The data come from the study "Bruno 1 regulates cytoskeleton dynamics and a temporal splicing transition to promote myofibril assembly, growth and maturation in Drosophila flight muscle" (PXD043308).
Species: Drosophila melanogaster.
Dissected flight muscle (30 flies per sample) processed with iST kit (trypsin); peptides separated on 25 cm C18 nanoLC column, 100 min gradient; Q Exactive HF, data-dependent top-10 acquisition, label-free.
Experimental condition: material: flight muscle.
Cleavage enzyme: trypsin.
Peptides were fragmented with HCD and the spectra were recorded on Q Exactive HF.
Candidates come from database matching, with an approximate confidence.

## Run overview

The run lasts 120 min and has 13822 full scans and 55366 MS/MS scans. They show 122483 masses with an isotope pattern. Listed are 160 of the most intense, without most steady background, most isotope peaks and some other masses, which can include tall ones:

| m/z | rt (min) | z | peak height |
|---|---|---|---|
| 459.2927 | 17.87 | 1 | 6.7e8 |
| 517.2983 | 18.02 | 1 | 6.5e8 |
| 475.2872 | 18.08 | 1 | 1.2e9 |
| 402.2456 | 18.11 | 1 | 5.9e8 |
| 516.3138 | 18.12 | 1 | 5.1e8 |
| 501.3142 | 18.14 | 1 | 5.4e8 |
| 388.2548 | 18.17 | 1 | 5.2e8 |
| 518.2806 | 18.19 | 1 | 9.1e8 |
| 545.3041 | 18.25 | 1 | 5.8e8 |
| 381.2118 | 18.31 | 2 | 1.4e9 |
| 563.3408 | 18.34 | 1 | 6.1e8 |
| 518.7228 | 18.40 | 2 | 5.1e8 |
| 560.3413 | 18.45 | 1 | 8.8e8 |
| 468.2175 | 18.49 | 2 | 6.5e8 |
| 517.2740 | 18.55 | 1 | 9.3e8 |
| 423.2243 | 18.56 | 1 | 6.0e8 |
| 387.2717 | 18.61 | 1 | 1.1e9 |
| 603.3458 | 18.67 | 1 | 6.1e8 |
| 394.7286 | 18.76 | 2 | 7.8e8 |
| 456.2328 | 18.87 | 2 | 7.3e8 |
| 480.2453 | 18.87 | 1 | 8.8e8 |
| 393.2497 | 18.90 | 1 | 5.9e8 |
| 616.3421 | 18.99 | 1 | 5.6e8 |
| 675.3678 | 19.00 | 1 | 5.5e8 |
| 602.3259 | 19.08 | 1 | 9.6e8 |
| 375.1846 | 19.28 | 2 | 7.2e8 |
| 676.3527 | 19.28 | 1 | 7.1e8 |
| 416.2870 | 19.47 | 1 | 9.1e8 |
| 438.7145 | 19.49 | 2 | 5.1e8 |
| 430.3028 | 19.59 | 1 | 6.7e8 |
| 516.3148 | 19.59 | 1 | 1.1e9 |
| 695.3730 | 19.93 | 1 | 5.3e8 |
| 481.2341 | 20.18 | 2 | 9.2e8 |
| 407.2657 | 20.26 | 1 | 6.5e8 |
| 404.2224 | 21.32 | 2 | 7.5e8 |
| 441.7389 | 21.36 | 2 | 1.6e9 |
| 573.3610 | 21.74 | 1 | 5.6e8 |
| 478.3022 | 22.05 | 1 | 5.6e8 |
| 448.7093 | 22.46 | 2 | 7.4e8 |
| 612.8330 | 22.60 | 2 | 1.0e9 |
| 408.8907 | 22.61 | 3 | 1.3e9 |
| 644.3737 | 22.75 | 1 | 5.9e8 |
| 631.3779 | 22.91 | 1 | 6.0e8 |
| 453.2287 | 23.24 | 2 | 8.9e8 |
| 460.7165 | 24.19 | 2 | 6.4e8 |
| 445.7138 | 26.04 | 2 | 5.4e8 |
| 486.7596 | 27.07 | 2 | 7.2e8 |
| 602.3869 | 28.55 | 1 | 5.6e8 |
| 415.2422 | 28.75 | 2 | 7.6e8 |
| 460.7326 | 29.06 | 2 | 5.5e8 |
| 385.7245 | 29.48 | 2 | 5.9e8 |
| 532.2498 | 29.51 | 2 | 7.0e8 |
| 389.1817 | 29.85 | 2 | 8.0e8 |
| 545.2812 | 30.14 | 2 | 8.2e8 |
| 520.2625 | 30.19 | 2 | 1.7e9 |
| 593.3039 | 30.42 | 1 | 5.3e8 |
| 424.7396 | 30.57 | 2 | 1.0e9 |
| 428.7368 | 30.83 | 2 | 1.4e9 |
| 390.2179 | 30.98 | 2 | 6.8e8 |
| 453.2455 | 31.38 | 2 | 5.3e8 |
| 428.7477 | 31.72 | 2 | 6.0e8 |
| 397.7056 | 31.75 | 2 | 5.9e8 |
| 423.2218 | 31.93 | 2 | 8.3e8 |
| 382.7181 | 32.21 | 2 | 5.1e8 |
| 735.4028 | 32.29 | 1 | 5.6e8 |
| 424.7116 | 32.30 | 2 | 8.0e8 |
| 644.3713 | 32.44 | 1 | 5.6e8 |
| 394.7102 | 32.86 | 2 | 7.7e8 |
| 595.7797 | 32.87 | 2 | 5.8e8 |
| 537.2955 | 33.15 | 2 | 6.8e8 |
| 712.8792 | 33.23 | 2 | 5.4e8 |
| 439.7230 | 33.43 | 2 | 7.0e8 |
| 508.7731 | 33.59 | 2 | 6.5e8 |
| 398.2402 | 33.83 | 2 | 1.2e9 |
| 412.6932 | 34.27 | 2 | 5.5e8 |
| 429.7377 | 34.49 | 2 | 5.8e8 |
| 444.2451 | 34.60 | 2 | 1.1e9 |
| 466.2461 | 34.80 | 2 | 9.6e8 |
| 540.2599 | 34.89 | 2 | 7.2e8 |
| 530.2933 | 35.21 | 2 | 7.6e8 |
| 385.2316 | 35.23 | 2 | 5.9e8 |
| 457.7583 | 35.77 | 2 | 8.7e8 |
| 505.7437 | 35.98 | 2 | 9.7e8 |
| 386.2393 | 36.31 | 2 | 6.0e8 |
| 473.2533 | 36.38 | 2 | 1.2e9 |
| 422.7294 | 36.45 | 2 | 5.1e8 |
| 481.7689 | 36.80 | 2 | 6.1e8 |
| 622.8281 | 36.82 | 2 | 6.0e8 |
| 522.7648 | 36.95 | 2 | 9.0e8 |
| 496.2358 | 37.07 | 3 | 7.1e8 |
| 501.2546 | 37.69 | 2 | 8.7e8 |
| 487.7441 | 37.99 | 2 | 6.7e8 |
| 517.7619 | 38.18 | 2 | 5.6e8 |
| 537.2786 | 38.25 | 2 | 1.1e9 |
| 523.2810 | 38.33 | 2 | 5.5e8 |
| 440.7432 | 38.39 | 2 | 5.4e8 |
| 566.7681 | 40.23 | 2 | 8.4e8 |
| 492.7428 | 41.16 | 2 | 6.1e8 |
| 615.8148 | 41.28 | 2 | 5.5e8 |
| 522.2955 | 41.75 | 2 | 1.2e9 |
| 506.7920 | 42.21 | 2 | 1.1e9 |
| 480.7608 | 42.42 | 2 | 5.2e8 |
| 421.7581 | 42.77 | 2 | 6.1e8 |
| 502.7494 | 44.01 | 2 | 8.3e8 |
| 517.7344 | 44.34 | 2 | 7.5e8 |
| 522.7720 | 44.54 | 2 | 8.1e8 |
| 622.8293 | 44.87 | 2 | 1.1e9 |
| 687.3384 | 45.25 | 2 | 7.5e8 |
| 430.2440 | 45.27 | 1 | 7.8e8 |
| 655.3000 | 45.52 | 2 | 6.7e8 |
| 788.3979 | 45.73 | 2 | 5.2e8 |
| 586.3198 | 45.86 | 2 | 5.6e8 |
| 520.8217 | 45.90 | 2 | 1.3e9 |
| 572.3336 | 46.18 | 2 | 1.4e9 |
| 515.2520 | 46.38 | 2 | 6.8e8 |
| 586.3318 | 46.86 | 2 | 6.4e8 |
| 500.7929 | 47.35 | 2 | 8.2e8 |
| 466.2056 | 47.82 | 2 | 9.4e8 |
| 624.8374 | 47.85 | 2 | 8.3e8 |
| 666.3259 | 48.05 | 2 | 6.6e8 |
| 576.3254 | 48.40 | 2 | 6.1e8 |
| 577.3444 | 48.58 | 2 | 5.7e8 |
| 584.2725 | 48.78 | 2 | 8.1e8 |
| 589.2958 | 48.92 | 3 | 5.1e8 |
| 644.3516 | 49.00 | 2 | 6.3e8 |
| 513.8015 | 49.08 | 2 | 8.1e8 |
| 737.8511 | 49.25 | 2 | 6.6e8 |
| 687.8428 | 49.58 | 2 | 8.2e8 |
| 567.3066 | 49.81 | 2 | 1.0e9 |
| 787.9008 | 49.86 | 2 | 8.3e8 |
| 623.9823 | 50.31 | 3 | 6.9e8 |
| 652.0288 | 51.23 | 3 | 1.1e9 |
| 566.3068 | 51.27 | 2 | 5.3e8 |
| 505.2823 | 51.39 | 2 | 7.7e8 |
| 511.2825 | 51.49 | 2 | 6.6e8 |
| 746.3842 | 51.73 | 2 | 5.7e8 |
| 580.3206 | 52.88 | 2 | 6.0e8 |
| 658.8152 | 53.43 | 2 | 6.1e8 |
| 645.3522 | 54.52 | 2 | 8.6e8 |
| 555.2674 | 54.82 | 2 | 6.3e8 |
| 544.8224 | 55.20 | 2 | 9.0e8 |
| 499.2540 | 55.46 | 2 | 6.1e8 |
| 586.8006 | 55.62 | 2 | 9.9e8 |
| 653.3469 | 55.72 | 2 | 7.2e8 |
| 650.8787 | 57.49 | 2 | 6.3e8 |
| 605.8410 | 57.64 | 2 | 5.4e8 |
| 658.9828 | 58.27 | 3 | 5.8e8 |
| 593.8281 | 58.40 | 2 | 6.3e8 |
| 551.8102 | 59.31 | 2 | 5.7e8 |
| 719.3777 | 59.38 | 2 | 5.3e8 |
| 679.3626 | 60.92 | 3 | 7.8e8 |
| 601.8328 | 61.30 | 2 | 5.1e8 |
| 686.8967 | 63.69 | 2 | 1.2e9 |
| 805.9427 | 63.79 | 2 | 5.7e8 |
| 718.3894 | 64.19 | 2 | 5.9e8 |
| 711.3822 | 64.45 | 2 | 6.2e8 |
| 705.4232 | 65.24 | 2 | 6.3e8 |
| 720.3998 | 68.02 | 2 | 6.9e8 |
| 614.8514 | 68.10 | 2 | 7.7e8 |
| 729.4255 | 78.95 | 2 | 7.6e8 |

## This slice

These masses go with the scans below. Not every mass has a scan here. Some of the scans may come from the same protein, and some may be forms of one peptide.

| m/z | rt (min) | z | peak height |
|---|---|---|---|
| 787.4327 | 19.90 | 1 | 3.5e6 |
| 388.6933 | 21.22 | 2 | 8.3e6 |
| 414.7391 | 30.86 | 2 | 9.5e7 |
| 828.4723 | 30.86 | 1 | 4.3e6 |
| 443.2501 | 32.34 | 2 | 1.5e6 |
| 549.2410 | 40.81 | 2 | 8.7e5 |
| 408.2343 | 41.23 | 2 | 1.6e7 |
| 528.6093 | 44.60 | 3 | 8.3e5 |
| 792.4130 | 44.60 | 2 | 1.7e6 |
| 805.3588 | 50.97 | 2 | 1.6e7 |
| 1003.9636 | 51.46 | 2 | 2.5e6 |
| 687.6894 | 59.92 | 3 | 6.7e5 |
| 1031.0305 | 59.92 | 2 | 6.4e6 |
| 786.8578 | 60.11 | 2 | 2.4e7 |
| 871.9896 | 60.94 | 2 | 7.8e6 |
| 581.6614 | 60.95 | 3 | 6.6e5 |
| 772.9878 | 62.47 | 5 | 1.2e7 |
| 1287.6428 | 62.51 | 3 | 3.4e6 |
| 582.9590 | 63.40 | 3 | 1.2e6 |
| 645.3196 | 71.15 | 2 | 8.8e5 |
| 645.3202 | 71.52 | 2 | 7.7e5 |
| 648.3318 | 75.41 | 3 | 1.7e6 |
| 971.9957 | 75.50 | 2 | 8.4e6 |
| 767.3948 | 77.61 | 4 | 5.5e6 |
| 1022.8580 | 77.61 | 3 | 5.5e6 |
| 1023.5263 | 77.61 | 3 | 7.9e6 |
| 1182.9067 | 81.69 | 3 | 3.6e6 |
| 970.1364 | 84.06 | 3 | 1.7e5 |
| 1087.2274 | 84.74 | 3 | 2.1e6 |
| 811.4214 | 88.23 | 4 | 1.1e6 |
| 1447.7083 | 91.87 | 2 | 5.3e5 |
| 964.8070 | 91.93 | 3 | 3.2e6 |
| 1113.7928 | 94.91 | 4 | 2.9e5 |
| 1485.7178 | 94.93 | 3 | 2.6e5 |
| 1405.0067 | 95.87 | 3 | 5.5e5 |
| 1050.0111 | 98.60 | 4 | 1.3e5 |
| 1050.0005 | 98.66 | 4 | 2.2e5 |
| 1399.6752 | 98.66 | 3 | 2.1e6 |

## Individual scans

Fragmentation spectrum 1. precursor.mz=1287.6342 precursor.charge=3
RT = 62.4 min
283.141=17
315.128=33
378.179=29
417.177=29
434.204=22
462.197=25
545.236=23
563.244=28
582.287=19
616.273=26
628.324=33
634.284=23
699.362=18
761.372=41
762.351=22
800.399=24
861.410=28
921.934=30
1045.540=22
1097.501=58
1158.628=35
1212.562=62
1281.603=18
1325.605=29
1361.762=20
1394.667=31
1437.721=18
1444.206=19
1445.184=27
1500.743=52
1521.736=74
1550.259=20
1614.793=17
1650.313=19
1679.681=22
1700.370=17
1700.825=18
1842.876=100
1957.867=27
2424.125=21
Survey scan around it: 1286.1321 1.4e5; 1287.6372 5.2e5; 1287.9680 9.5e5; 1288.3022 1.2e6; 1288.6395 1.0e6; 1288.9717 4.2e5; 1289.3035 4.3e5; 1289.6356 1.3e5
Fragment matches:
y3 378.18
y5 628.32
y6 699.36
y7 800.40
y9 1097.50
y11 1325.61
y13 1521.74
y13++ 761.37
y16 1842.88
y16++ 921.93
y17 1957.87
y22 2424.13
y22++ 1212.56
y25++ 1394.67
y26++ 1444.21
y27++ 1500.74
y28++ 1550.26
y31++ 1700.37
b4 315.13
b5 462.20
b6 563.24
b7 634.28
b8 762.35
b9 861.41
b14 1437.72
b6-H2O 545.24
b7-H2O 616.27
a5 434.20
internal PGQ 283.14
internal PGQIAN(deam) 582.29
Hits:
#1 GAADFTAQVIVLNHPGQIAN(deam)GYTPVLDC(cam)HTAHIAC(cam)K (fairly high)
Source protein: Elongation factor 1-alpha 1 (eEF1alpha1, P08736) (or a close relative)

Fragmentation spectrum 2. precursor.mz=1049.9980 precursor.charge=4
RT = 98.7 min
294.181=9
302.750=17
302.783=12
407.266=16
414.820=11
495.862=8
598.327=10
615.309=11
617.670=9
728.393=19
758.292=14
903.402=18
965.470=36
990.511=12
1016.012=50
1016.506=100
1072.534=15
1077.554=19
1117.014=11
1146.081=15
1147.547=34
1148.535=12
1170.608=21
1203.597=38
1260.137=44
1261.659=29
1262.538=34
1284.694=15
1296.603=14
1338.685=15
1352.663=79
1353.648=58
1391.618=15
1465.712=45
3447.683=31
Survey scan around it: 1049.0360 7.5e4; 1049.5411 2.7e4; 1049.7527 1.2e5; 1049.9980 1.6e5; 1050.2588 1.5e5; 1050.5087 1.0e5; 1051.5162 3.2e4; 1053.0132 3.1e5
Fragment matches:
y10 1170.61
y17++ 965.47
y18++ 1016.01
y19++ 1072.53
y20++ 1146.08
y21++ 1203.60
y22++ 1260.14
b8 903.40
b9 1016.51
b10 1147.55
b11 1262.54
b12 1391.62
y31-NH3 3447.68
b5-H2O 598.33
Hits:
#1 EPIIYDGDLMDEEGVLDFLTSLEAMDLPDRIEEVNAK as its M+2 isotope (fairly high)
Source protein: Hulk, isoform K (hlk, Q0E9N2)

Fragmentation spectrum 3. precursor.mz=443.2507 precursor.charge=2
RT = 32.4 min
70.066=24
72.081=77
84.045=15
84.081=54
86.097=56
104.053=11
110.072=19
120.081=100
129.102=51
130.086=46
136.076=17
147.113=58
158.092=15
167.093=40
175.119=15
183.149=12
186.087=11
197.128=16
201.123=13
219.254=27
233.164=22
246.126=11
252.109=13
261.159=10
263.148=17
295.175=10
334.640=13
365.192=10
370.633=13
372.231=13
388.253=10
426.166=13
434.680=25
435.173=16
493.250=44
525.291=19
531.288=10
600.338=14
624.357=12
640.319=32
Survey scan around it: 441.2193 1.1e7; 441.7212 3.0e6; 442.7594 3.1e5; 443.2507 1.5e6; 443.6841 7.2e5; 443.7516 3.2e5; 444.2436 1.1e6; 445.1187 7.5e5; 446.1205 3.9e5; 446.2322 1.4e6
Fragment matches:
y1 147.11
y4++ 261.16
b2 252.11
b3 365.19
b4 493.25
b5 640.32
y1-H2O 129.10
y1-NH3 130.09
a1 167.09
immonium V 72.08
immonium Q-NH3 84.05
immonium K-NH3 84.08
immonium L/I 86.10
immonium H 110.07
immonium F 120.08
Hits:
#1 H(cam)GIQFVK (low)
#2 (cam)-HGIQFVK (very low)
The fragments leave the site open.
Source protein: Hulk, isoform K (hlk, Q0E9N2), if the peptide is right

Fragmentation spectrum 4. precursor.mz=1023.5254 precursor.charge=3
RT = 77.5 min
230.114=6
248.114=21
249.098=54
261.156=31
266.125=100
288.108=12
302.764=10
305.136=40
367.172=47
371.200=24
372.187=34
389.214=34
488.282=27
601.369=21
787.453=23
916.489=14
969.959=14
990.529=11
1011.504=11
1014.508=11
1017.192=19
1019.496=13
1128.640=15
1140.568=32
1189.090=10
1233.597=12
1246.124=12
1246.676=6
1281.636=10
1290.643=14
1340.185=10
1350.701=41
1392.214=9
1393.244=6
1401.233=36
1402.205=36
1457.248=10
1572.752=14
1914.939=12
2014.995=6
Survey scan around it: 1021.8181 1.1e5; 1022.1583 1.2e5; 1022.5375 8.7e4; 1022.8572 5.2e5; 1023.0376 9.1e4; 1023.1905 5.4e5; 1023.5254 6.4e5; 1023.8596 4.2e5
Fragment matches:
y2 261.16
y3 389.21
y4 488.28
y5 601.37
y6 787.45
y7 916.49
y9 1128.64
y16++ 1014.51
y19++ 1189.09
y22++ 1350.70
y23++ 1401.23
b2 266.13
b3 367.17
b11 1281.64
b16++ 969.96
b17++ 1019.50
b19++ 1140.57
b20++ 1233.60
y3-NH3 372.19
y23-H2O++ 1392.21
b2-H2O 248.11
b2-NH3 249.10
p-NH3+++ 1017.19
internal QT 230.11
Hits:
#1 HQTPIIYEGELQREEDVLEWLVQNK as its M+2 isotope (high)
Source protein: Hulk, isoform K (hlk, Q0E9N2)

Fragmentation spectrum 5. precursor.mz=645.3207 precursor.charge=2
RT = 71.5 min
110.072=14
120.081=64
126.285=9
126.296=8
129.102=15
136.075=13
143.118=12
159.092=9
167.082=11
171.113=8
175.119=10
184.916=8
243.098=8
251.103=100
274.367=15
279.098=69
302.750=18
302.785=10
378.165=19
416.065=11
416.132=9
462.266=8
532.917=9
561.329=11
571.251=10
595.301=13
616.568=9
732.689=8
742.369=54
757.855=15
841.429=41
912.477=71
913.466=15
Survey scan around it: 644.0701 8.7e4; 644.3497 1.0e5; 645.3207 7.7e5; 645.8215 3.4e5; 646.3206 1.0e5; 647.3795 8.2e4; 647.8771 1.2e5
Fragment matches:
y1 175.12
y4 595.30
y5 742.37
y6 841.43
y7 912.48
b2 279.10
b3 378.17
a2 251.10
internal VA-CO 143.12
internal VA 171.11
immonium F 120.08
immonium Y 136.08
immonium W 159.09
Hits:
#1 DYVAVFWYAR (high)
Source protein: Hulk, isoform K (hlk, Q0E9N2)

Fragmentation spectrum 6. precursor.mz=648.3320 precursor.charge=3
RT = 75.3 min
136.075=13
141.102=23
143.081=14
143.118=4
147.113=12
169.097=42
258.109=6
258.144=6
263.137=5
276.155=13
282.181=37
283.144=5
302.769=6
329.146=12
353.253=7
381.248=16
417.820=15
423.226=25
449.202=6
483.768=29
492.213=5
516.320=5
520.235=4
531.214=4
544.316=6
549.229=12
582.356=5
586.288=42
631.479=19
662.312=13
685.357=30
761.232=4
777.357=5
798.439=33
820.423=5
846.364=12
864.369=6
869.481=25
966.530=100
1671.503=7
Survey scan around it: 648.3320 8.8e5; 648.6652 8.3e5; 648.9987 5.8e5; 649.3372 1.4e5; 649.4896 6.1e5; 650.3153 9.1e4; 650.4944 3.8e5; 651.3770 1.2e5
Fragment matches:
y1 147.11
y2 276.16
y3 423.23
y4 586.29
y5 685.36
y6 798.44
y7 869.48
y8 966.53
y8++ 483.77
b2 143.08
b4 329.15
b5 492.21
b6 549.23
b7 662.31
b9 864.37
y2-H2O 258.14
b6-H2O 531.21
b9-H2O 846.36
internal PA-CO 141.10
internal PA 169.10
internal AAD 258.11
internal VY 263.14
internal IPA 282.18
internal PAIV 381.25
internal DYGI 449.20
internal PAIVY 544.32
immonium Y 136.08
Hits:
#1 AAADYGIDSIPAIVYFEK (high)
Source protein: Hulk, isoform K (hlk, Q0E9N2)

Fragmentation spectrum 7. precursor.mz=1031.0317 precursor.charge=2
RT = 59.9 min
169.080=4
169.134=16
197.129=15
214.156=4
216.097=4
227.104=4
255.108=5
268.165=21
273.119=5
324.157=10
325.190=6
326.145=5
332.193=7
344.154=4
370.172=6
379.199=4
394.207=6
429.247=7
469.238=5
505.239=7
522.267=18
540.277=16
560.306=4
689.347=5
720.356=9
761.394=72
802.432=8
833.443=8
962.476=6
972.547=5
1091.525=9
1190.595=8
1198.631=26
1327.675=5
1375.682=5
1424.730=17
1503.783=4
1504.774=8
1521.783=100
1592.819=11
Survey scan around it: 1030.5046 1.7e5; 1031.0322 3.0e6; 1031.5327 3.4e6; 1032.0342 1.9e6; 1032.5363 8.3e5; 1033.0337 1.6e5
Fragment matches:
y3 332.19
y5 560.31
y6 689.35
y7 802.43
y9 972.55
y11 1198.63
y12 1327.68
y13 1424.73
y14 1521.78
y14++ 761.39
y15 1592.82
b3 273.12
b4 370.17
b5 469.24
b6 540.28
y14-H2O 1503.78
b3-H2O 255.11
b6-H2O 522.27
internal PV-CO 169.13
internal PV 197.13
internal SQ 216.10
internal PE 227.10
internal PVA 268.17
internal PPE 324.16
internal QPV 325.19
y14-H2O M+1 1504.77
Hits:
#1 GSQPVAPPEPEAVIEEVNAK (high)
Source protein: Hulk, isoform K (hlk, Q0E9N2)

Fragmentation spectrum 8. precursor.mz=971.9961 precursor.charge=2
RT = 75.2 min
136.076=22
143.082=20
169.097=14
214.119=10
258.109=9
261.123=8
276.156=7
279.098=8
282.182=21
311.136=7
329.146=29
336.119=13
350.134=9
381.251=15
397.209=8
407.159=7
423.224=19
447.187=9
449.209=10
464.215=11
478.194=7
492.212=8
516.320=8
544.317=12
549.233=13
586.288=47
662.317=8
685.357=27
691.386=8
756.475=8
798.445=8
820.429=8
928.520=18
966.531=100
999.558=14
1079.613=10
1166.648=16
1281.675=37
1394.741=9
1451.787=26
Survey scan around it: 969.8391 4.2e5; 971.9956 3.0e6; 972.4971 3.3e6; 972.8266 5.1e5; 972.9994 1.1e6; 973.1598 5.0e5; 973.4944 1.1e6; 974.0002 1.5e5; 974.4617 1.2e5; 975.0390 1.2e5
Same neutral mass as scan 6, in a different charge state and at about the same time. Recurring here: scan 6's b6, b7, y2, y3, y4, y5, y6 and y8.
Fragment matches:
y2 276.16
y3 423.22
y4 586.29
y5 685.36
y6 798.45
y8 966.53
y9 1079.61
y10 1166.65
y11 1281.68
y13 1451.79
b2 143.08
b3 214.12
b4 329.15
b5 492.21
b6 549.23
b7 662.32
b4-H2O 311.14
a5 464.22
internal PA 169.10
internal AAD 258.11
internal DY 279.10
internal IPA 282.18
internal DYG 336.12
internal ADY 350.13
internal PAIV 381.25
internal ADYG 407.16
internal PAIVY 544.32
internal PAIVYF 691.39
immonium Y 136.08
Hits:
#1 AAADYGIDSIPAIVYFEK (high)
Source protein: Hulk, isoform K (hlk, Q0E9N2)

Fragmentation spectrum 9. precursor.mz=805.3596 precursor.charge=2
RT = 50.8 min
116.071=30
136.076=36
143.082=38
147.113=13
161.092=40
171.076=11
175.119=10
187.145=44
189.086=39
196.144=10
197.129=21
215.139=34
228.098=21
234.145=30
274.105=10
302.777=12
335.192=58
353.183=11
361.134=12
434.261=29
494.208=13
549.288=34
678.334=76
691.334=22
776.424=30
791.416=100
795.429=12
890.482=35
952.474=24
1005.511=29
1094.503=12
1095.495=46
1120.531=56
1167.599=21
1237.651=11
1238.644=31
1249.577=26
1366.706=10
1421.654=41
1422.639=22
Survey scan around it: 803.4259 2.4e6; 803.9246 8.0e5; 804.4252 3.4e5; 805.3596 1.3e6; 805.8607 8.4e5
Fragment matches:
y1 147.11
y2 234.15
y3 335.19
y4 434.26
y5 549.29
y6 678.33
y7 791.42
y8 890.48
y9 1005.51
y10 1120.53
y11 1249.58
b2 189.09
b4 361.13
b2-H2O 171.08
b3-H2O 228.10
a2 161.09
internal TGD 274.11
Hits:
#1 STGDEDDVIEDVTSK (high)
Source protein: Hulk, isoform K (hlk, Q0E9N2)

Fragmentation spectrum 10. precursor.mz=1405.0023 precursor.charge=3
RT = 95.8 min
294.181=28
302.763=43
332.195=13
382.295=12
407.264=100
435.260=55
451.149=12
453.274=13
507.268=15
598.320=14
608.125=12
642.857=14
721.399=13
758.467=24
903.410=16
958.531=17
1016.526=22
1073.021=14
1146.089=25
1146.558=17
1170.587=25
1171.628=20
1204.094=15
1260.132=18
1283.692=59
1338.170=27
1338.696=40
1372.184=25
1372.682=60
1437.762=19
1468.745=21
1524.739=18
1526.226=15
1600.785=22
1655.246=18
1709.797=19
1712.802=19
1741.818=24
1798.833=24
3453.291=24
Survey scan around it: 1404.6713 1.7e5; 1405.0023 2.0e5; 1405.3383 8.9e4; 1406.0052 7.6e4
Fragment matches:
y3 332.20
y8 958.53
y11 1283.69
y14 1600.79
y20++ 1146.09
y22++ 1260.13
y24++ 1338.17
y27++ 1524.74
b4 453.27
b8 903.41
y15-NH3 1712.80
b4-H2O 435.26
b5-H2O 598.32
b16-CH4SO 1741.82
internal YDGD 451.15
Hits:
#1 EPIIYDGDLM(ox)DEEGVLDFLTSLEAMDLPDRIEEVNAK as its M+2 isotope (fairly high)
Source protein: Hulk, isoform K (hlk, Q0E9N2)

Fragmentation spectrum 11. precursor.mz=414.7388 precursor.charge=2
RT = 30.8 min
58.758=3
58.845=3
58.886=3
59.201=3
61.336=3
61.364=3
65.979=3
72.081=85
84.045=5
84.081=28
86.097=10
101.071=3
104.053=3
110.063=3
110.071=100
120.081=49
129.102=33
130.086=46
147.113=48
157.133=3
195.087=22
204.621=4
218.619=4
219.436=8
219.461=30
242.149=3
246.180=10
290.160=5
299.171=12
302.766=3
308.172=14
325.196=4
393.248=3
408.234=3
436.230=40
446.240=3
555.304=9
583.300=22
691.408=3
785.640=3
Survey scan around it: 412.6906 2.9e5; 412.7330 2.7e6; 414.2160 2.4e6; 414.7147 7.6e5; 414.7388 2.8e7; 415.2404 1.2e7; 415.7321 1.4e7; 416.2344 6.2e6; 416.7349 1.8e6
Fragment matches:
y1 147.11
y2 246.18
y3 393.25
y6 691.41
b2 195.09
b3 308.17
b4 436.23
b4++ 218.62
b5 583.30
y1-H2O 129.10
y1-NH3 130.09
b3-H2O 290.16
a4 408.23
a5 555.30
internal IQ 242.15
internal GIQ 299.17
internal GIQF 446.24
immonium V 72.08
immonium Q-NH3 84.05
immonium K-NH3 84.08
immonium L/I 86.10
immonium Q 101.07
immonium H 110.07
immonium F 120.08
Hits:
#1 HGIQFVK (high)
Source protein: Hulk, isoform K (hlk, Q0E9N2)

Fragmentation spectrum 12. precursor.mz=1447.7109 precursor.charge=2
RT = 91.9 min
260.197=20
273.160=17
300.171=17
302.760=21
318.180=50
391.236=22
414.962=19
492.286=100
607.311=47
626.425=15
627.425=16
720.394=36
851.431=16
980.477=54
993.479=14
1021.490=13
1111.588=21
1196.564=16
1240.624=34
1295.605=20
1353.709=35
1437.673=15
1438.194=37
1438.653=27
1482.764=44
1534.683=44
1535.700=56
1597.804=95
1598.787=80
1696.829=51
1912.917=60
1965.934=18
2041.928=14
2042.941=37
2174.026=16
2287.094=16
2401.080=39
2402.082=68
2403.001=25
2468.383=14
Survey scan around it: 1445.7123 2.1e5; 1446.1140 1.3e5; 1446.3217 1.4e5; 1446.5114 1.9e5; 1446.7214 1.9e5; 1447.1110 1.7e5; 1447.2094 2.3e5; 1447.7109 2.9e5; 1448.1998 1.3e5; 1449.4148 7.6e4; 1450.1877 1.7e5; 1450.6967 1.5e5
Fragment matches:
y2 260.20
y3 391.24
y4 492.29
y5 607.31
y6 720.39
y7 851.43
y8 980.48
y10 1196.56
y11 1295.61
b2 300.17
b9 1111.59
b10 1240.62
b11 1353.71
b12 1482.76
b13 1597.80
b14 1696.83
b16 1912.92
b17++ 1021.49
b20 2401.08
p-H2O++ 1437.67
p-NH3++ 1438.19
b20 M+1 2402.08
Hits:
#1 WLLGQLERDEIEDVTDEMLDTMIK as its M+2 isotope (high)
Source protein: Hulk, isoform K (hlk, Q0E9N2)

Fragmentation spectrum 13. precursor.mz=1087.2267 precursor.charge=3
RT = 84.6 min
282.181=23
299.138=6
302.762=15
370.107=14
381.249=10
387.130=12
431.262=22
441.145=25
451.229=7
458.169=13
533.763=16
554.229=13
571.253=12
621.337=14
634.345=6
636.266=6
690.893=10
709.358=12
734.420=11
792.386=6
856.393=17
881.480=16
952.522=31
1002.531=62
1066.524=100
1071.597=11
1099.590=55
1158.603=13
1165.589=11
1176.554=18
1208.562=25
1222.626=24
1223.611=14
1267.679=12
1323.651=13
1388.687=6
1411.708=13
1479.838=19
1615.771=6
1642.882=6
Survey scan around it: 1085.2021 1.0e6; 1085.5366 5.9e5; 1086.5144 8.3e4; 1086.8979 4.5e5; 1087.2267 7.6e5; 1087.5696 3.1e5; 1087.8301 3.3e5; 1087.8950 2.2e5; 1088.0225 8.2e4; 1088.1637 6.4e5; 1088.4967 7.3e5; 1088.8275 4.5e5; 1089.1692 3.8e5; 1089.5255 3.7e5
Fragment matches:
y4 431.26
y6 709.36
y7 856.39
y9 1066.52
y9++ 533.76
y10 1165.59
y11 1222.63
y12 1323.65
y14 1615.77
b4 451.23
b6 621.34
b7 734.42
b8 881.48
b9 952.52
b10 1099.59
b12 1267.68
b12++ 634.35
b13++ 690.89
b14 1479.84
b15 1642.88
y7-CH4SO 792.39
y9-CH4SO 1002.53
a10 1071.60
internal PAL 282.18
internal PALV 381.25
internal PIM(ox)YD 636.27
Hits:
#1 LAHEIGIFAFPALVYYETGVPIM(ox)YDGNLK as its M+2 isotope (high)
Source protein: a variant or close relative of Hulk, isoform K (hlk, Q0E9N2)

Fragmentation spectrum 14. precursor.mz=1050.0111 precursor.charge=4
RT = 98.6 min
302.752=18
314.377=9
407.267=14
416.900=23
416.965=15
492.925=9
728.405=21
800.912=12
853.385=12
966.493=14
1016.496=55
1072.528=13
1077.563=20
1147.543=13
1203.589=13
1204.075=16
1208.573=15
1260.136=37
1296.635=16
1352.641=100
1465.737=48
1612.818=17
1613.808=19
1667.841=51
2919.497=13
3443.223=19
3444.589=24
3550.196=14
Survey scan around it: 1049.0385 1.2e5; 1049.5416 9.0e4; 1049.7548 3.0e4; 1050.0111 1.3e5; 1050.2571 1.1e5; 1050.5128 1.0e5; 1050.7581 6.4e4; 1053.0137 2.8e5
Fragment matches:
y14++ 800.91
y19++ 1072.53
y21++ 1203.59
y22++ 1260.14
b9 1016.50
b10 1147.54
Hits:
#1 EPIIYDGDLMDEEGVLDFLTSLEAMDLPDRIEEVNAK as its M+2 isotope (low)
Source protein: Hulk, isoform K (hlk, Q0E9N2), if the peptide is right

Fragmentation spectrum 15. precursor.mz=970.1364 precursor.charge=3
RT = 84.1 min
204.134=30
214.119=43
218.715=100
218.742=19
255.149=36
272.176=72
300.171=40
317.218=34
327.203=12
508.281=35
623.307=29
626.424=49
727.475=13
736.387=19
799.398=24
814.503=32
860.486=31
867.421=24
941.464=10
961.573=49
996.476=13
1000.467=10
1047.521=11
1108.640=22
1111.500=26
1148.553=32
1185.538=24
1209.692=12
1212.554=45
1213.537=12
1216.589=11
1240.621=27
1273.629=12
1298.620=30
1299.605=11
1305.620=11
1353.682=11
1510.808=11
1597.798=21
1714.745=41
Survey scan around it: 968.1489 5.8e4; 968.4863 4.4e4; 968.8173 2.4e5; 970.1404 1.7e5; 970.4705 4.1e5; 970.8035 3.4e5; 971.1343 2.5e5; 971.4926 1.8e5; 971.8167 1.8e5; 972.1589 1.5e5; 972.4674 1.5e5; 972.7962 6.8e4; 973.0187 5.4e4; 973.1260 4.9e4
Fragment matches:
y4 508.28
y5 623.31
y6 736.39
y8 996.48
y9 1111.50
y10 1212.55
b2 300.17
b13 1597.80
b13++ 799.40
y10-CH4SO 1148.55
a2 272.18
Hits:
#1 WLLGQLERDEIEDVTDEMLDTM(ox)IK (fairly high)
Source protein: Hulk, isoform K (hlk, Q0E9N2)

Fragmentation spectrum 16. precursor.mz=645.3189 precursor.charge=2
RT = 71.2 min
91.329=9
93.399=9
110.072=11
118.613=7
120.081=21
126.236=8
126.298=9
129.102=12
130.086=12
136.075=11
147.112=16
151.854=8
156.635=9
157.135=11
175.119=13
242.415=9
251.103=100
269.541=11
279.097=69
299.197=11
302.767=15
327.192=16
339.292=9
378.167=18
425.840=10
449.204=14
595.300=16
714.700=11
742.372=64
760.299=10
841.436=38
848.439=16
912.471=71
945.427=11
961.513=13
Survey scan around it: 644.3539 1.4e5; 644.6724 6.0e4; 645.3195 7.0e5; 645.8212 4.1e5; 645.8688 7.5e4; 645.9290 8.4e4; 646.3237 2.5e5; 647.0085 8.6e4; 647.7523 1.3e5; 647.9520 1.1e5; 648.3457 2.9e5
Same precursor as scan 5 and at about the same time. Shared peaks include that scan's b2, b3, y1, y4, y5, y6 and y7.
Fragment matches:
y1 175.12
y4 595.30
y5 742.37
y6 841.44
y7 912.47
b2 279.10
b3 378.17
b4 449.20
a2 251.10
immonium F 120.08
immonium Y 136.08
Hits:
#1 DYVAVFWYAR (high)
Source protein: Hulk, isoform K (hlk, Q0E9N2)

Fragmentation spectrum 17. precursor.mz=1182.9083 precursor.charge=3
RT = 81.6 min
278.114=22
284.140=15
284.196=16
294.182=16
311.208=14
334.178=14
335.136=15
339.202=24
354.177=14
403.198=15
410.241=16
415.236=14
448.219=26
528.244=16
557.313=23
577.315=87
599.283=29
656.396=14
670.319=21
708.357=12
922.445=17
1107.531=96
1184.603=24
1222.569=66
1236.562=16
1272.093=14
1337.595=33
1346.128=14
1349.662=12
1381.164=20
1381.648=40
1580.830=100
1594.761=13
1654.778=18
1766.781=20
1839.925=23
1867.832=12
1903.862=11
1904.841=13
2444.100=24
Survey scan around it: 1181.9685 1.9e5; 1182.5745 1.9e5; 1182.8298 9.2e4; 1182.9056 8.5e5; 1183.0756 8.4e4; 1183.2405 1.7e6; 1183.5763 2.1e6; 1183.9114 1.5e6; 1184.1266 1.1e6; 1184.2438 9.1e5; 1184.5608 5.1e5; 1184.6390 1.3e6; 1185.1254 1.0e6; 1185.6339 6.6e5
Fragment matches:
y2 294.18
y4 577.32
y5 708.36
y9 1107.53
y10 1236.56
y11 1349.66
y13 1594.76
y15 1766.78
y16 1903.86
y21 2444.10
y21++ 1222.57
y22++ 1272.09
y24++ 1381.16
b3 334.18
b4 448.22
b5-NH3 528.24
b6-NH3 599.28
b7-NH3 670.32
internal YN 278.11
internal PW 284.14
internal GYN 335.14
internal PAAV 339.20
internal NPAA 354.18
internal PAAVA 410.24
internal AFVP 415.24
internal PAAVAF 557.31
Hits:
#1 IGYNPAAVAFVPISGWHGDNMLEPSTNMPWFK (fairly high)
Source protein: Elongation factor 1-alpha 1 (eEF1alpha1, P08736)

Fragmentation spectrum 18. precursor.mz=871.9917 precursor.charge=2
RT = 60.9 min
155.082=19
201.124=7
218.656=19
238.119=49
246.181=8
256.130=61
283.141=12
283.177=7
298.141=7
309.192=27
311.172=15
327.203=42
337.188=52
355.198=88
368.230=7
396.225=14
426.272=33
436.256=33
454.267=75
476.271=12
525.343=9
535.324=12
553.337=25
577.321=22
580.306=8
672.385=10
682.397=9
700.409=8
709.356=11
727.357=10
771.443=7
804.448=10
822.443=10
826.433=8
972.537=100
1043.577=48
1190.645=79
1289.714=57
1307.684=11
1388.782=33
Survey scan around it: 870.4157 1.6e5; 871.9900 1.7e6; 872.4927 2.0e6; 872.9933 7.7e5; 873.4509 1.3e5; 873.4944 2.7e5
Fragment matches:
y2 246.18
y4 476.27
y5 577.32
y7 804.45
y9 972.54
y10 1043.58
y11 1190.65
y12 1289.71
y13 1388.78
b2 155.08
b3 256.13
b4 355.20
b5 454.27
b6 553.34
b7 700.41
b8 771.44
b3-H2O 238.12
b4-H2O 337.19
b5-H2O 436.26
b6-H2O 535.32
b7-H2O 682.40
a4 327.20
a5 426.27
a6 525.34
internal TV 201.12
internal PAN 283.14
internal PANI 396.23
Hits:
#1 PGTVVVFAPANITTEVK (high)
Source protein: Elongation factor 1-alpha 1 (eEF1alpha1, P08736)

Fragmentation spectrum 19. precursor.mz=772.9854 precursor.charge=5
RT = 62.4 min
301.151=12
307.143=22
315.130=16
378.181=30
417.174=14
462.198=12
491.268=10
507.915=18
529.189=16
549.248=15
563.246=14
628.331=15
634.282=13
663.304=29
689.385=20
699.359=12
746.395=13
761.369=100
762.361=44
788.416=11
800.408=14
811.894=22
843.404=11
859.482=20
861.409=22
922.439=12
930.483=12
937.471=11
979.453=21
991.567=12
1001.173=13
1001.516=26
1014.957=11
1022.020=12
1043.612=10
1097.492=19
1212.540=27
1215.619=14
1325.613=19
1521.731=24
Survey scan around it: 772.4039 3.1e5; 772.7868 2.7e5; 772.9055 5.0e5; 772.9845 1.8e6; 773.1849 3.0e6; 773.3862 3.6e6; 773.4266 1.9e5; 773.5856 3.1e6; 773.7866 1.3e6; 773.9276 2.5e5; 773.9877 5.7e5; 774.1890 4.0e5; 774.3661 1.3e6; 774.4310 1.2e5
The same neutral mass as scan 1, in a different charge state and at about the same time. The peaks in common include that scan's y3, y5, y6, y7, y9, y11, y13 and y13++.
Fragment matches:
y2 307.14
y3 378.18
y4 491.27
y5 628.33
y6 699.36
y7 800.41
y8 937.47
y9 1097.49
y9++ 549.25
y10 1212.54
y11 1325.61
y11++ 663.30
y13 1521.73
y13++ 761.37
y13+++ 507.92
y14++ 811.89
y17++ 979.45
y18++ 1014.96
b4 315.13
b5 462.20
b6 563.25
b7 634.28
b9 861.41
b9-H2O 843.40
b20-NH3++ 1001.52
internal TAQ 301.15
Hits:
#1 GAADFTAQVIVLNHPGQIAN(deam)GYTPVLDC(cam)HTAHIAC(cam)K (medium)
Source protein: Elongation factor 1-alpha 1 (eEF1alpha1, P08736) (or a close relative), if the peptide is right

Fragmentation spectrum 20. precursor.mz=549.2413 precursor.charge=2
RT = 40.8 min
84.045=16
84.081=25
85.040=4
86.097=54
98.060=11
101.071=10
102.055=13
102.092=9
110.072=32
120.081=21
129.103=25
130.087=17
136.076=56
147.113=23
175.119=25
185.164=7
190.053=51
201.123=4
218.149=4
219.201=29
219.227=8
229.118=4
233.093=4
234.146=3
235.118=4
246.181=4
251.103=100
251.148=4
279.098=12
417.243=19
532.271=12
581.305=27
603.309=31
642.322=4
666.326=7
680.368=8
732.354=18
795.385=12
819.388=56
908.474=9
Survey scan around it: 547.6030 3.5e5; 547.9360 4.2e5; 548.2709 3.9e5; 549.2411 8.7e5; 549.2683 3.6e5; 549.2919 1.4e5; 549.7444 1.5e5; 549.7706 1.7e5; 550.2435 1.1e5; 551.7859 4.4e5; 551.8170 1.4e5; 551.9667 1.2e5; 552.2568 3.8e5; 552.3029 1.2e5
Fragment matches:
y1 175.12
y3 417.24
y4 532.27
y5 603.31
y6 732.35
y7 819.39
b2 279.10
a2 251.10
internal DL-CO 201.12
internal DL 229.12
immonium E-H2O 84.05
immonium L/I 86.10
immonium E 102.06
immonium Y 136.08
Hits:
#1 DYSEADLER (high)
Source protein: LDLR chaperone boca (boca, Q8T9B6)

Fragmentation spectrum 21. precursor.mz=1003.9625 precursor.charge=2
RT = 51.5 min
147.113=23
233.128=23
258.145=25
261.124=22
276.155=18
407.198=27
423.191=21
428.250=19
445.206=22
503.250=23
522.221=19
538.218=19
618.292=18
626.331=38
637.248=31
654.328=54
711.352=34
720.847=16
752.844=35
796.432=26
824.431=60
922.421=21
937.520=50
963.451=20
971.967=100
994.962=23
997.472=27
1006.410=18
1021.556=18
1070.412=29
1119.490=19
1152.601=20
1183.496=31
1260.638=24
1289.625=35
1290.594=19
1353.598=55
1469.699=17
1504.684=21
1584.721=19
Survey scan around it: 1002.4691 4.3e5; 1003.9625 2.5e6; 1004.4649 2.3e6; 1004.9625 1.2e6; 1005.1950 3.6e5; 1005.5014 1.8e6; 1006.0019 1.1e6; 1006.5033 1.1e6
Fragment matches: -
Hits: no peptide assigned

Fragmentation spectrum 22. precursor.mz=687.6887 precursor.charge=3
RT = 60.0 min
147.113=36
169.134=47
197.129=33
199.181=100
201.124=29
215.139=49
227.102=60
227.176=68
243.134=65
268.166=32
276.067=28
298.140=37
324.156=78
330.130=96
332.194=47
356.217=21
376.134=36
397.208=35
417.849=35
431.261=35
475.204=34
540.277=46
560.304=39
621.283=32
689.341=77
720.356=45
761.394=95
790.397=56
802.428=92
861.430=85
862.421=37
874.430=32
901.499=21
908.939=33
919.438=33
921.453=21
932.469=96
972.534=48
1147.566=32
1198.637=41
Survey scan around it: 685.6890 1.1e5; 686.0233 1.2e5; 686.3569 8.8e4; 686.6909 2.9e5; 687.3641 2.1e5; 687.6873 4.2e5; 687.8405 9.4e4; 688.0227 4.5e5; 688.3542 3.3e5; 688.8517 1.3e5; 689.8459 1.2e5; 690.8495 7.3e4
Same neutral mass as scan 7, at another charge and at about the same time. Shared peaks include scan 7's b6, y3, y5, y6, y7, y9, y11 and y14++.
Fragment matches:
y1 147.11
y3 332.19
y4 431.26
y5 560.30
y6 689.34
y7 802.43
y8 901.50
y9 972.53
y11 1198.64
y14++ 761.39
b6 540.28
y2-NH3 201.12
internal PVA 268.17
internal PEA 298.14
internal PPE 324.16
internal PEAV 397.21
Hits:
#1 GSQPVAPPEPEAVIEEVNAK (high)
Source protein: Hulk, isoform K (hlk, Q0E9N2)
Likely interfering peptide: VDDLAAELDASQK/2 at m/z 687.84, with b3 330.13, y7 790.40, y8 861.43, y9 932.47

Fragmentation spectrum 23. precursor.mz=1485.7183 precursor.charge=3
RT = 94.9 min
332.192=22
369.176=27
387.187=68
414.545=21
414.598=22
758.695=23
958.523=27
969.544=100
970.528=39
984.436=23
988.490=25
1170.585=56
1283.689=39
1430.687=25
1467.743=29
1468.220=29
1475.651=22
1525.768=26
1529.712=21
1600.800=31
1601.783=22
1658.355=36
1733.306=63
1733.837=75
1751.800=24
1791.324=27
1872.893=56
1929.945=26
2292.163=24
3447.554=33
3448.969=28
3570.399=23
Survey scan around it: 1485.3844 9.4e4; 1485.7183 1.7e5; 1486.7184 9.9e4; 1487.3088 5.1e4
Fragment matches:
y3 332.19
y8 958.52
y10 1170.59
y11 1283.69
y14 1600.80
y17 1929.95
b3 387.19
b8 988.49
y31-NH3 3447.55
b3-H2O 369.18
Hits:
#1 EKEPIIYDGDLMDEEGVLDFLTSLEAMDLPDRIEEVNAK as its M+3 isotope (low)
Source protein: Hulk, isoform K (hlk, Q0E9N2), if the peptide is right

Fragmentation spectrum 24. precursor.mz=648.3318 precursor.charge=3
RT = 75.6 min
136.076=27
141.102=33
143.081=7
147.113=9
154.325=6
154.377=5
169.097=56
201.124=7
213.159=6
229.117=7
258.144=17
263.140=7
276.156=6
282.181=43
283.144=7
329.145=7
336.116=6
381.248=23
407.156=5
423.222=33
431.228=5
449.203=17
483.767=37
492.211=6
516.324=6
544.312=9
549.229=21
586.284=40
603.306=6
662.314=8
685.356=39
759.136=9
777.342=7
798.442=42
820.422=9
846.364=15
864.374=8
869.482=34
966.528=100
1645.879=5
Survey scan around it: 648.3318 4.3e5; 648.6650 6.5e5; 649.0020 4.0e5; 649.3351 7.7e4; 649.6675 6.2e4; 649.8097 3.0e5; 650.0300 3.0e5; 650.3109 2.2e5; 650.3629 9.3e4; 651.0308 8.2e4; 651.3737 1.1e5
Same precursor as scan 6 and at about the same time. The peaks in common include scan 6's y2, y3, y4, y5, y6, y7, y8 and y8++.
Fragment matches:
y1 147.11
y2 276.16
y3 423.22
y4 586.28
y5 685.36
y6 798.44
y7 869.48
y8 966.53
y8++ 483.77
b2 143.08
b4 329.15
b5 492.21
b6 549.23
b7 662.31
b8 777.34
b9 864.37
y2-H2O 258.14
b9-H2O 846.36
internal PA-CO 141.10
internal PA 169.10
internal SI 201.12
internal IV 213.16
internal ID 229.12
internal VY 263.14
internal IPA 282.18
internal DYG 336.12
internal PAIV 381.25
internal ADYG 407.16
internal DYGI 449.20
internal PAIVY 544.31
immonium Y 136.08
Hits:
#1 AAADYGIDSIPAIVYFEK (high)
Source protein: Hulk, isoform K (hlk, Q0E9N2)

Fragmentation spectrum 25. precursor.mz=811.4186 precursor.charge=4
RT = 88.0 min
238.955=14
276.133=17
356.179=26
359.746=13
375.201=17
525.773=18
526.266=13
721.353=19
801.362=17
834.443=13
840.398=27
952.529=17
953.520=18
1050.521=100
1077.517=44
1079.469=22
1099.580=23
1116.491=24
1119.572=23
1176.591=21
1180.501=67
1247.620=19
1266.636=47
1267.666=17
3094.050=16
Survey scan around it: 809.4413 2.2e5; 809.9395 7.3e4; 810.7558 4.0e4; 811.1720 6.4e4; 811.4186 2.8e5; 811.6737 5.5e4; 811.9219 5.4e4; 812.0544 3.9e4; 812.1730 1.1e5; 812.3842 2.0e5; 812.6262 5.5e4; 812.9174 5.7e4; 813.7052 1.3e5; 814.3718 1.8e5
Fragment matches:
y7 840.40
y9 1050.52
y9++ 525.77
b9 952.53
b10 1099.58
b12 1267.67
Hits:
#1 LAHEIGIFAFPALVYYETGVPIMYDGNLK as its M+1 isotope (low)
Source protein: a variant or close relative of Hulk, isoform K (hlk, Q0E9N2), if the peptide is right

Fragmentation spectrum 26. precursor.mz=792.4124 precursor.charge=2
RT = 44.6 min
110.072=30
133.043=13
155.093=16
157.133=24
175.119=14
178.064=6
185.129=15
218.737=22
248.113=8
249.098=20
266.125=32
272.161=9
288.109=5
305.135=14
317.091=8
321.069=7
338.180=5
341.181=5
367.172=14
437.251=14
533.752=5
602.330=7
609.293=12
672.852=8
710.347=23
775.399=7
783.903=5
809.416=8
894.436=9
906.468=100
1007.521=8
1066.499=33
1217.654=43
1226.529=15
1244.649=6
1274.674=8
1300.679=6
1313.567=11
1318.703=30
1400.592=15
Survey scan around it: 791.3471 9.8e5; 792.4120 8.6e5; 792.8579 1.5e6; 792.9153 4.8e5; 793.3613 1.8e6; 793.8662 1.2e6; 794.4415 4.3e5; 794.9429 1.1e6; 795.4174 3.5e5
Fragment matches:
y1 175.12
y5 602.33
y7 894.44
y8 1007.52
y10 1217.65
y11 1318.70
b2 266.13
b3 367.17
y11-H2O 1300.68
b2-H2O 248.11
b2-NH3 249.10
p-NH3++ 783.90
immonium H 110.07
Hits:
#1 HQTPIIYEGELQR (high)
Source protein: Hulk, isoform K (hlk, Q0E9N2)
Likely interfering peptide: ALSSC(cam)C(cam)PVTGDVYR/2 at m/z 792.86, with b2 185.13, b3 272.16, y2 338.18, y3 437.25, y6 710.35, y7 809.42, y8 906.47, y9 1066.50, y10 1226.53, y11 1313.57, y12 1400.59

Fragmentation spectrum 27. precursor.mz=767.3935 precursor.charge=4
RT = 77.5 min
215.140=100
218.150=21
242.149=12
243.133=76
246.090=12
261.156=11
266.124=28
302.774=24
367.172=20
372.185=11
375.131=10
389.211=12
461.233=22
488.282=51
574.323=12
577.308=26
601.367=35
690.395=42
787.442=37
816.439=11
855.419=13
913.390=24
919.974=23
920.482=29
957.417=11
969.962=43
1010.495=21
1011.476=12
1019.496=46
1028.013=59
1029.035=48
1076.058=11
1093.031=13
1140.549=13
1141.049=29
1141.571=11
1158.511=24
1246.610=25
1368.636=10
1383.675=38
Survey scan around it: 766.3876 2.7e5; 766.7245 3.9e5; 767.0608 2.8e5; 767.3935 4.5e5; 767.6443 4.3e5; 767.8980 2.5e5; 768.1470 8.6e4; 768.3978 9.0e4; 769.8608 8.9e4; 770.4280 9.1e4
Fragment matches:
y2 261.16
y3 389.21
y4 488.28
y5 601.37
y6 787.44
b2 266.12
b3 367.17
b5 577.31
b6 690.40
b16++ 969.96
b17++ 1019.50
y3-NH3 372.19
b17-H2O++ 1010.50
Hits:
#1 HQTPIIYEGELQREEDVLEWLVQNK (high)
Source protein: Hulk, isoform K (hlk, Q0E9N2)

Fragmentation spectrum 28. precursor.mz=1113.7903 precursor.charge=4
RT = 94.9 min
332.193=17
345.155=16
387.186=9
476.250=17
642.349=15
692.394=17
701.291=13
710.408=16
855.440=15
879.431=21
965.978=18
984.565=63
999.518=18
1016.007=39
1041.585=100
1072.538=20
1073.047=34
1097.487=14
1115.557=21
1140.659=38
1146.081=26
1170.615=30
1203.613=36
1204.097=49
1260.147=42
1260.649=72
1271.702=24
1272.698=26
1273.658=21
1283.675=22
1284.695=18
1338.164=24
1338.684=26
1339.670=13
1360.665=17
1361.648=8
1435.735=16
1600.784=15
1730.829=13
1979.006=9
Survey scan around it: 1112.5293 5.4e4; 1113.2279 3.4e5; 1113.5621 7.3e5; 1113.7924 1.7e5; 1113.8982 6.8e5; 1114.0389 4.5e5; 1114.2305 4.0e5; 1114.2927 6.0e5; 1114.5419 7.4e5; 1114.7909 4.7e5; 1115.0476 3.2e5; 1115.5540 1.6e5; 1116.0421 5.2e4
Fragment matches:
y3 332.19
y10 1170.62
y11 1283.68
y11++ 642.35
y14 1600.78
y18++ 1016.01
y19++ 1072.54
y20++ 1146.08
y21++ 1203.61
y22++ 1260.15
y24++ 1338.16
b3 387.19
b6 710.41
b6-H2O 692.39
y19++ M+1 1073.05
y22++ M+1 1260.65
Hits:
#1 EKEPIIYDGDLMDEEGVLDFLTSLEAMDLPDRIEEVNAK (fairly high)
Source protein: Hulk, isoform K (hlk, Q0E9N2)

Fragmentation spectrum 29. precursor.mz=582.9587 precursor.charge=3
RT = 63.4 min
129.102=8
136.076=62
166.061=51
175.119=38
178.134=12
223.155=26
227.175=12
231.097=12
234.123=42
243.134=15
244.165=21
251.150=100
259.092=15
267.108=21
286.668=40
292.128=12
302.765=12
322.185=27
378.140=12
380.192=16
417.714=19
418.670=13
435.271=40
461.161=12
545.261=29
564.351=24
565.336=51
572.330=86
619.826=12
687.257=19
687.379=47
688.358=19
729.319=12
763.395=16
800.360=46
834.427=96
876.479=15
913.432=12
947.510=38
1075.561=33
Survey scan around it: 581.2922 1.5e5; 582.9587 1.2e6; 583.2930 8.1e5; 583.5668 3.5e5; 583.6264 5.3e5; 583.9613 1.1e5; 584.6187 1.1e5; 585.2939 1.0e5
Fragment matches:
y1 175.12
y2 322.19
y3 435.27
y4 572.33
y4++ 286.67
y6 834.43
y6++ 417.71
y7 947.51
y9 1075.56
y10++ 619.83
y13+++ 545.26
b2 251.15
b3 380.19
b6 729.32
b7 800.36
b8 913.43
a2 223.16
internal EE-CO 231.10
internal EE 259.09
internal HE 267.11
internal YGA 292.13
immonium Y 136.08
Hits:
#1 IHEEYGAIFDHLFR (high)
Source protein: Protein still life, isoform SIF type 1 (sif, P91621)

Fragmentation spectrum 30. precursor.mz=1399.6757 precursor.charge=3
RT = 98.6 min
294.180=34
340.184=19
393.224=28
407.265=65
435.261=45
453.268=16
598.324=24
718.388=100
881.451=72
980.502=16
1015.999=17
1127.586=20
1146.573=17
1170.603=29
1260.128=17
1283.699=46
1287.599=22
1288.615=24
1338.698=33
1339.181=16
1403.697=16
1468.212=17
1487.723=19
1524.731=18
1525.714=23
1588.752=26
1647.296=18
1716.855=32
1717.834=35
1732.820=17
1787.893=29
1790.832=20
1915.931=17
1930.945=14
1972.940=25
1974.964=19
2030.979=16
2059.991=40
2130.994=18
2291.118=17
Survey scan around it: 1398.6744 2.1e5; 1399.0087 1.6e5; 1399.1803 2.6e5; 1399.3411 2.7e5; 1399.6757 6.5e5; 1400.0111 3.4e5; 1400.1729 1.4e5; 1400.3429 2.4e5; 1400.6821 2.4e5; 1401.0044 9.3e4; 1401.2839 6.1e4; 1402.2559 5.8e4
Fragment matches:
y10 1170.60
y11 1283.70
y18 2030.98
y18++ 1016.00
y22++ 1260.13
y27++ 1524.73
y31++ 1732.82
b3 340.18
b4 453.27
b4-H2O 435.26
b5-H2O 598.32
Hits:
#1 EPIIYDGDLMDEEGVLDFLTSLEAMDLPDRIEEVNAK as its M+2 isotope (fairly high)
Source protein: Hulk, isoform K (hlk, Q0E9N2)

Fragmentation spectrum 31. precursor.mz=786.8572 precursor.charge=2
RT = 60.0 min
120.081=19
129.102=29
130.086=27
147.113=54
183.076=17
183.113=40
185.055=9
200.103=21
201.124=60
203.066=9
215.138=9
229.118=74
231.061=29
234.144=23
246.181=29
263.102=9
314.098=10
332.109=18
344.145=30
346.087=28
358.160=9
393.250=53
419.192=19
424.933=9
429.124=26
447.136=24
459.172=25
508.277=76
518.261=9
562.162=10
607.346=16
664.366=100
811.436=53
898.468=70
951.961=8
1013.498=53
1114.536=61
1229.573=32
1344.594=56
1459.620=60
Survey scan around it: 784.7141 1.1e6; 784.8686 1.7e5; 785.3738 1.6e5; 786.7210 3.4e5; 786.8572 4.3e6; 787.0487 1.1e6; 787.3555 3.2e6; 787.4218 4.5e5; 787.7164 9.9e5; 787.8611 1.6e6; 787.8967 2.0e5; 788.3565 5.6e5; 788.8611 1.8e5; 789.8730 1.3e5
Fragment matches:
y1 147.11
y2 246.18
y3 393.25
y4 508.28
y5 607.35
y6 664.37
y7 811.44
y8 898.47
y9 1013.50
y10 1114.54
y11 1229.57
y12 1344.59
y13 1459.62
b2 229.12
b3 344.15
b4 459.17
y1-H2O 129.10
y1-NH3 130.09
a2 201.12
internal DS-H2O 185.06
internal DS 203.07
internal DD 231.06
internal DF 263.10
internal DDT-H2O 314.10
internal DDT 332.11
internal DDD 346.09
internal FGVD 419.19
internal DDDT 447.14
immonium F 120.08
Hits:
#1 IDDDTDSFGVDFVK (high)
Source protein: Hulk, isoform K (hlk, Q0E9N2)

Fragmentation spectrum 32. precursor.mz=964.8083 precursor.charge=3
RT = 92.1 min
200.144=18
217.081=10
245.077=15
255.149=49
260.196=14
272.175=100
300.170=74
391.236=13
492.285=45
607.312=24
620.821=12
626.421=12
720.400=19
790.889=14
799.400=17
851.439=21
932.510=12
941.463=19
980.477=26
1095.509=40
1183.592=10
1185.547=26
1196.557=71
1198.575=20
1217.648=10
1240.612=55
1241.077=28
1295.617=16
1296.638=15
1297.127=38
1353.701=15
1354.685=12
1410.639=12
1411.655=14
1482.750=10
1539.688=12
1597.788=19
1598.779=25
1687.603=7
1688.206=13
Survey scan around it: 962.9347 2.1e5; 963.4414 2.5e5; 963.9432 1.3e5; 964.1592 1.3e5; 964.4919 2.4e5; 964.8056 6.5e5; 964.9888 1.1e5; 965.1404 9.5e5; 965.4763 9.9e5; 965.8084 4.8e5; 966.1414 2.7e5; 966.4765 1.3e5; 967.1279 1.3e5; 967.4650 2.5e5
Relative to scan 15, the neutral mass is about 15.98 Da lighter. The peaks in common include scan 15's b2, b13 and b13++. Shifted by that mass: scan 15's y4 to 492.29, y5 to 607.31, y6 to 720.40, y8 to 980.48, y9 to 1095.51.
Fragment matches:
y2 260.20
y3 391.24
y4 492.29
y5 607.31
y6 720.40
y7 851.44
y8 980.48
y9 1095.51
y10 1196.56
y11 1295.62
y12 1410.64
y13 1539.69
y22++ 1297.13
b2 300.17
b10 1240.61
b10++ 620.82
b11 1353.70
b12 1482.75
b13 1597.79
b13++ 799.40
b13-NH3++ 790.89
a2 272.18
internal TD 217.08
internal DE 245.08
b13 M+1 1598.78
Hits:
#1 WLLGQLERDEIEDVTDEMLDTMIK (high)
Source protein: Hulk, isoform K (hlk, Q0E9N2)

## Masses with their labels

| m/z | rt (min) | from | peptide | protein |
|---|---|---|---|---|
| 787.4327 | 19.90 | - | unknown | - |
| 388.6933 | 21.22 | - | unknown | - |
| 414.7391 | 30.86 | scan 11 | HGIQFVK | hlk |
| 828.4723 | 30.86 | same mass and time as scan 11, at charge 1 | HGIQFVK | hlk |
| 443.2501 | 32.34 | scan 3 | H(cam)GIQFVK (only a guess) | hlk, if the peptide is right |
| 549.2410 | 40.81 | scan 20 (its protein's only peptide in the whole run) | DYSEADLER | boca (rests on one peptide) |
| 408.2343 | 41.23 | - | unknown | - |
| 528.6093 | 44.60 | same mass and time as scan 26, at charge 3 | HQTPIIYEGELQR | hlk |
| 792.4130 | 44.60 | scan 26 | HQTPIIYEGELQR | hlk |
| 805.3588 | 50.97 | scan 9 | STGDEDDVIEDVTSK | hlk |
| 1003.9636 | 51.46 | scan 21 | unknown | - |
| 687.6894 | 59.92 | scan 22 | GSQPVAPPEPEAVIEEVNAK | hlk |
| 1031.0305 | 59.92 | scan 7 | GSQPVAPPEPEAVIEEVNAK | hlk |
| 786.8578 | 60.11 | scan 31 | IDDDTDSFGVDFVK | hlk |
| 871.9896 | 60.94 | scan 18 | PGTVVVFAPANITTEVK | eEF1alpha1 |
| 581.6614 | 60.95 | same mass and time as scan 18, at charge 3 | PGTVVVFAPANITTEVK | eEF1alpha1 |
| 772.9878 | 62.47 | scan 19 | GAADFTAQVIVLNHPGQIAN(deam)GYTPVLDC(cam)HTAHIAC(cam)K (uncertain) | eEF1alpha1 (or a close relative), if the peptide is right |
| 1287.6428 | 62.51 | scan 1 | GAADFTAQVIVLNHPGQIAN(deam)GYTPVLDC(cam)HTAHIAC(cam)K | eEF1alpha1 (or a close relative) |
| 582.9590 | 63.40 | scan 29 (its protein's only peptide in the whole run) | IHEEYGAIFDHLFR | sif (rests on one peptide) |
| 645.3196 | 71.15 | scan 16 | DYVAVFWYAR | hlk |
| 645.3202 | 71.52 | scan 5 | DYVAVFWYAR | hlk |
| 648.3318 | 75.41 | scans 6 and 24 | AAADYGIDSIPAIVYFEK | hlk |
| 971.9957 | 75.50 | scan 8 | AAADYGIDSIPAIVYFEK | hlk |
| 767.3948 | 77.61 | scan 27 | HQTPIIYEGELQREEDVLEWLVQNK | hlk |
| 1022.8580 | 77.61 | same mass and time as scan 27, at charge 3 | HQTPIIYEGELQREEDVLEWLVQNK | hlk |
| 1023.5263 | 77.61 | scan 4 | HQTPIIYEGELQREEDVLEWLVQNK as its M+2 isotope | hlk |
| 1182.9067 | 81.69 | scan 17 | IGYNPAAVAFVPISGWHGDNMLEPSTNMPWFK | eEF1alpha1 |
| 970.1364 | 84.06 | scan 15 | WLLGQLERDEIEDVTDEMLDTM(ox)IK | hlk |
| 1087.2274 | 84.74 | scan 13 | LAHEIGIFAFPALVYYETGVPIM(ox)YDGNLK as its M+2 isotope | a variant or close relative of hlk |
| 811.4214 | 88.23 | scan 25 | LAHEIGIFAFPALVYYETGVPIMYDGNLK as its M+1 isotope (uncertain) | a variant or close relative of hlk, if the peptide is right |
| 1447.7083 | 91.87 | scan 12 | WLLGQLERDEIEDVTDEMLDTMIK as its M+2 isotope | hlk |
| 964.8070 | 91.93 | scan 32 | WLLGQLERDEIEDVTDEMLDTMIK | hlk |
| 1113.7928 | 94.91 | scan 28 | EKEPIIYDGDLMDEEGVLDFLTSLEAMDLPDRIEEVNAK | hlk |
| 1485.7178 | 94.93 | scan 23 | EKEPIIYDGDLMDEEGVLDFLTSLEAMDLPDRIEEVNAK as its M+3 isotope (uncertain) | hlk, if the peptide is right |
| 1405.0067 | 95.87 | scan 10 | EPIIYDGDLM(ox)DEEGVLDFLTSLEAMDLPDRIEEVNAK as its M+2 isotope | hlk |
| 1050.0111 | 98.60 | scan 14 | EPIIYDGDLMDEEGVLDFLTSLEAMDLPDRIEEVNAK as its M+2 isotope (uncertain) | hlk, if the peptide is right |
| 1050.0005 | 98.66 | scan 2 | EPIIYDGDLMDEEGVLDFLTSLEAMDLPDRIEEVNAK as its M+2 isotope | hlk |
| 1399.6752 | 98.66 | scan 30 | EPIIYDGDLMDEEGVLDFLTSLEAMDLPDRIEEVNAK as its M+2 isotope | hlk |

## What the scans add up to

- Scans 1, 17 and 18: 3 peptides of Elongation factor 1-alpha 1 (eEF1alpha1, P08736). These scans cover residues 181-212, 274-290 and 336-371 of its 463 residues. 1 of the peptides could also come from a close relative. Scan 19 may belong here too.
- Scans 2, 4, 5, 6, 7, 8, 9, 10, 11, 12, 13, 15, 16, 22, 24, 26, 27, 28, 30, 31 and 32: 12 peptides of Hulk, isoform K (hlk, Q0E9N2) or of its close relatives. Scans 3, 14, 23 and 25 may belong here too.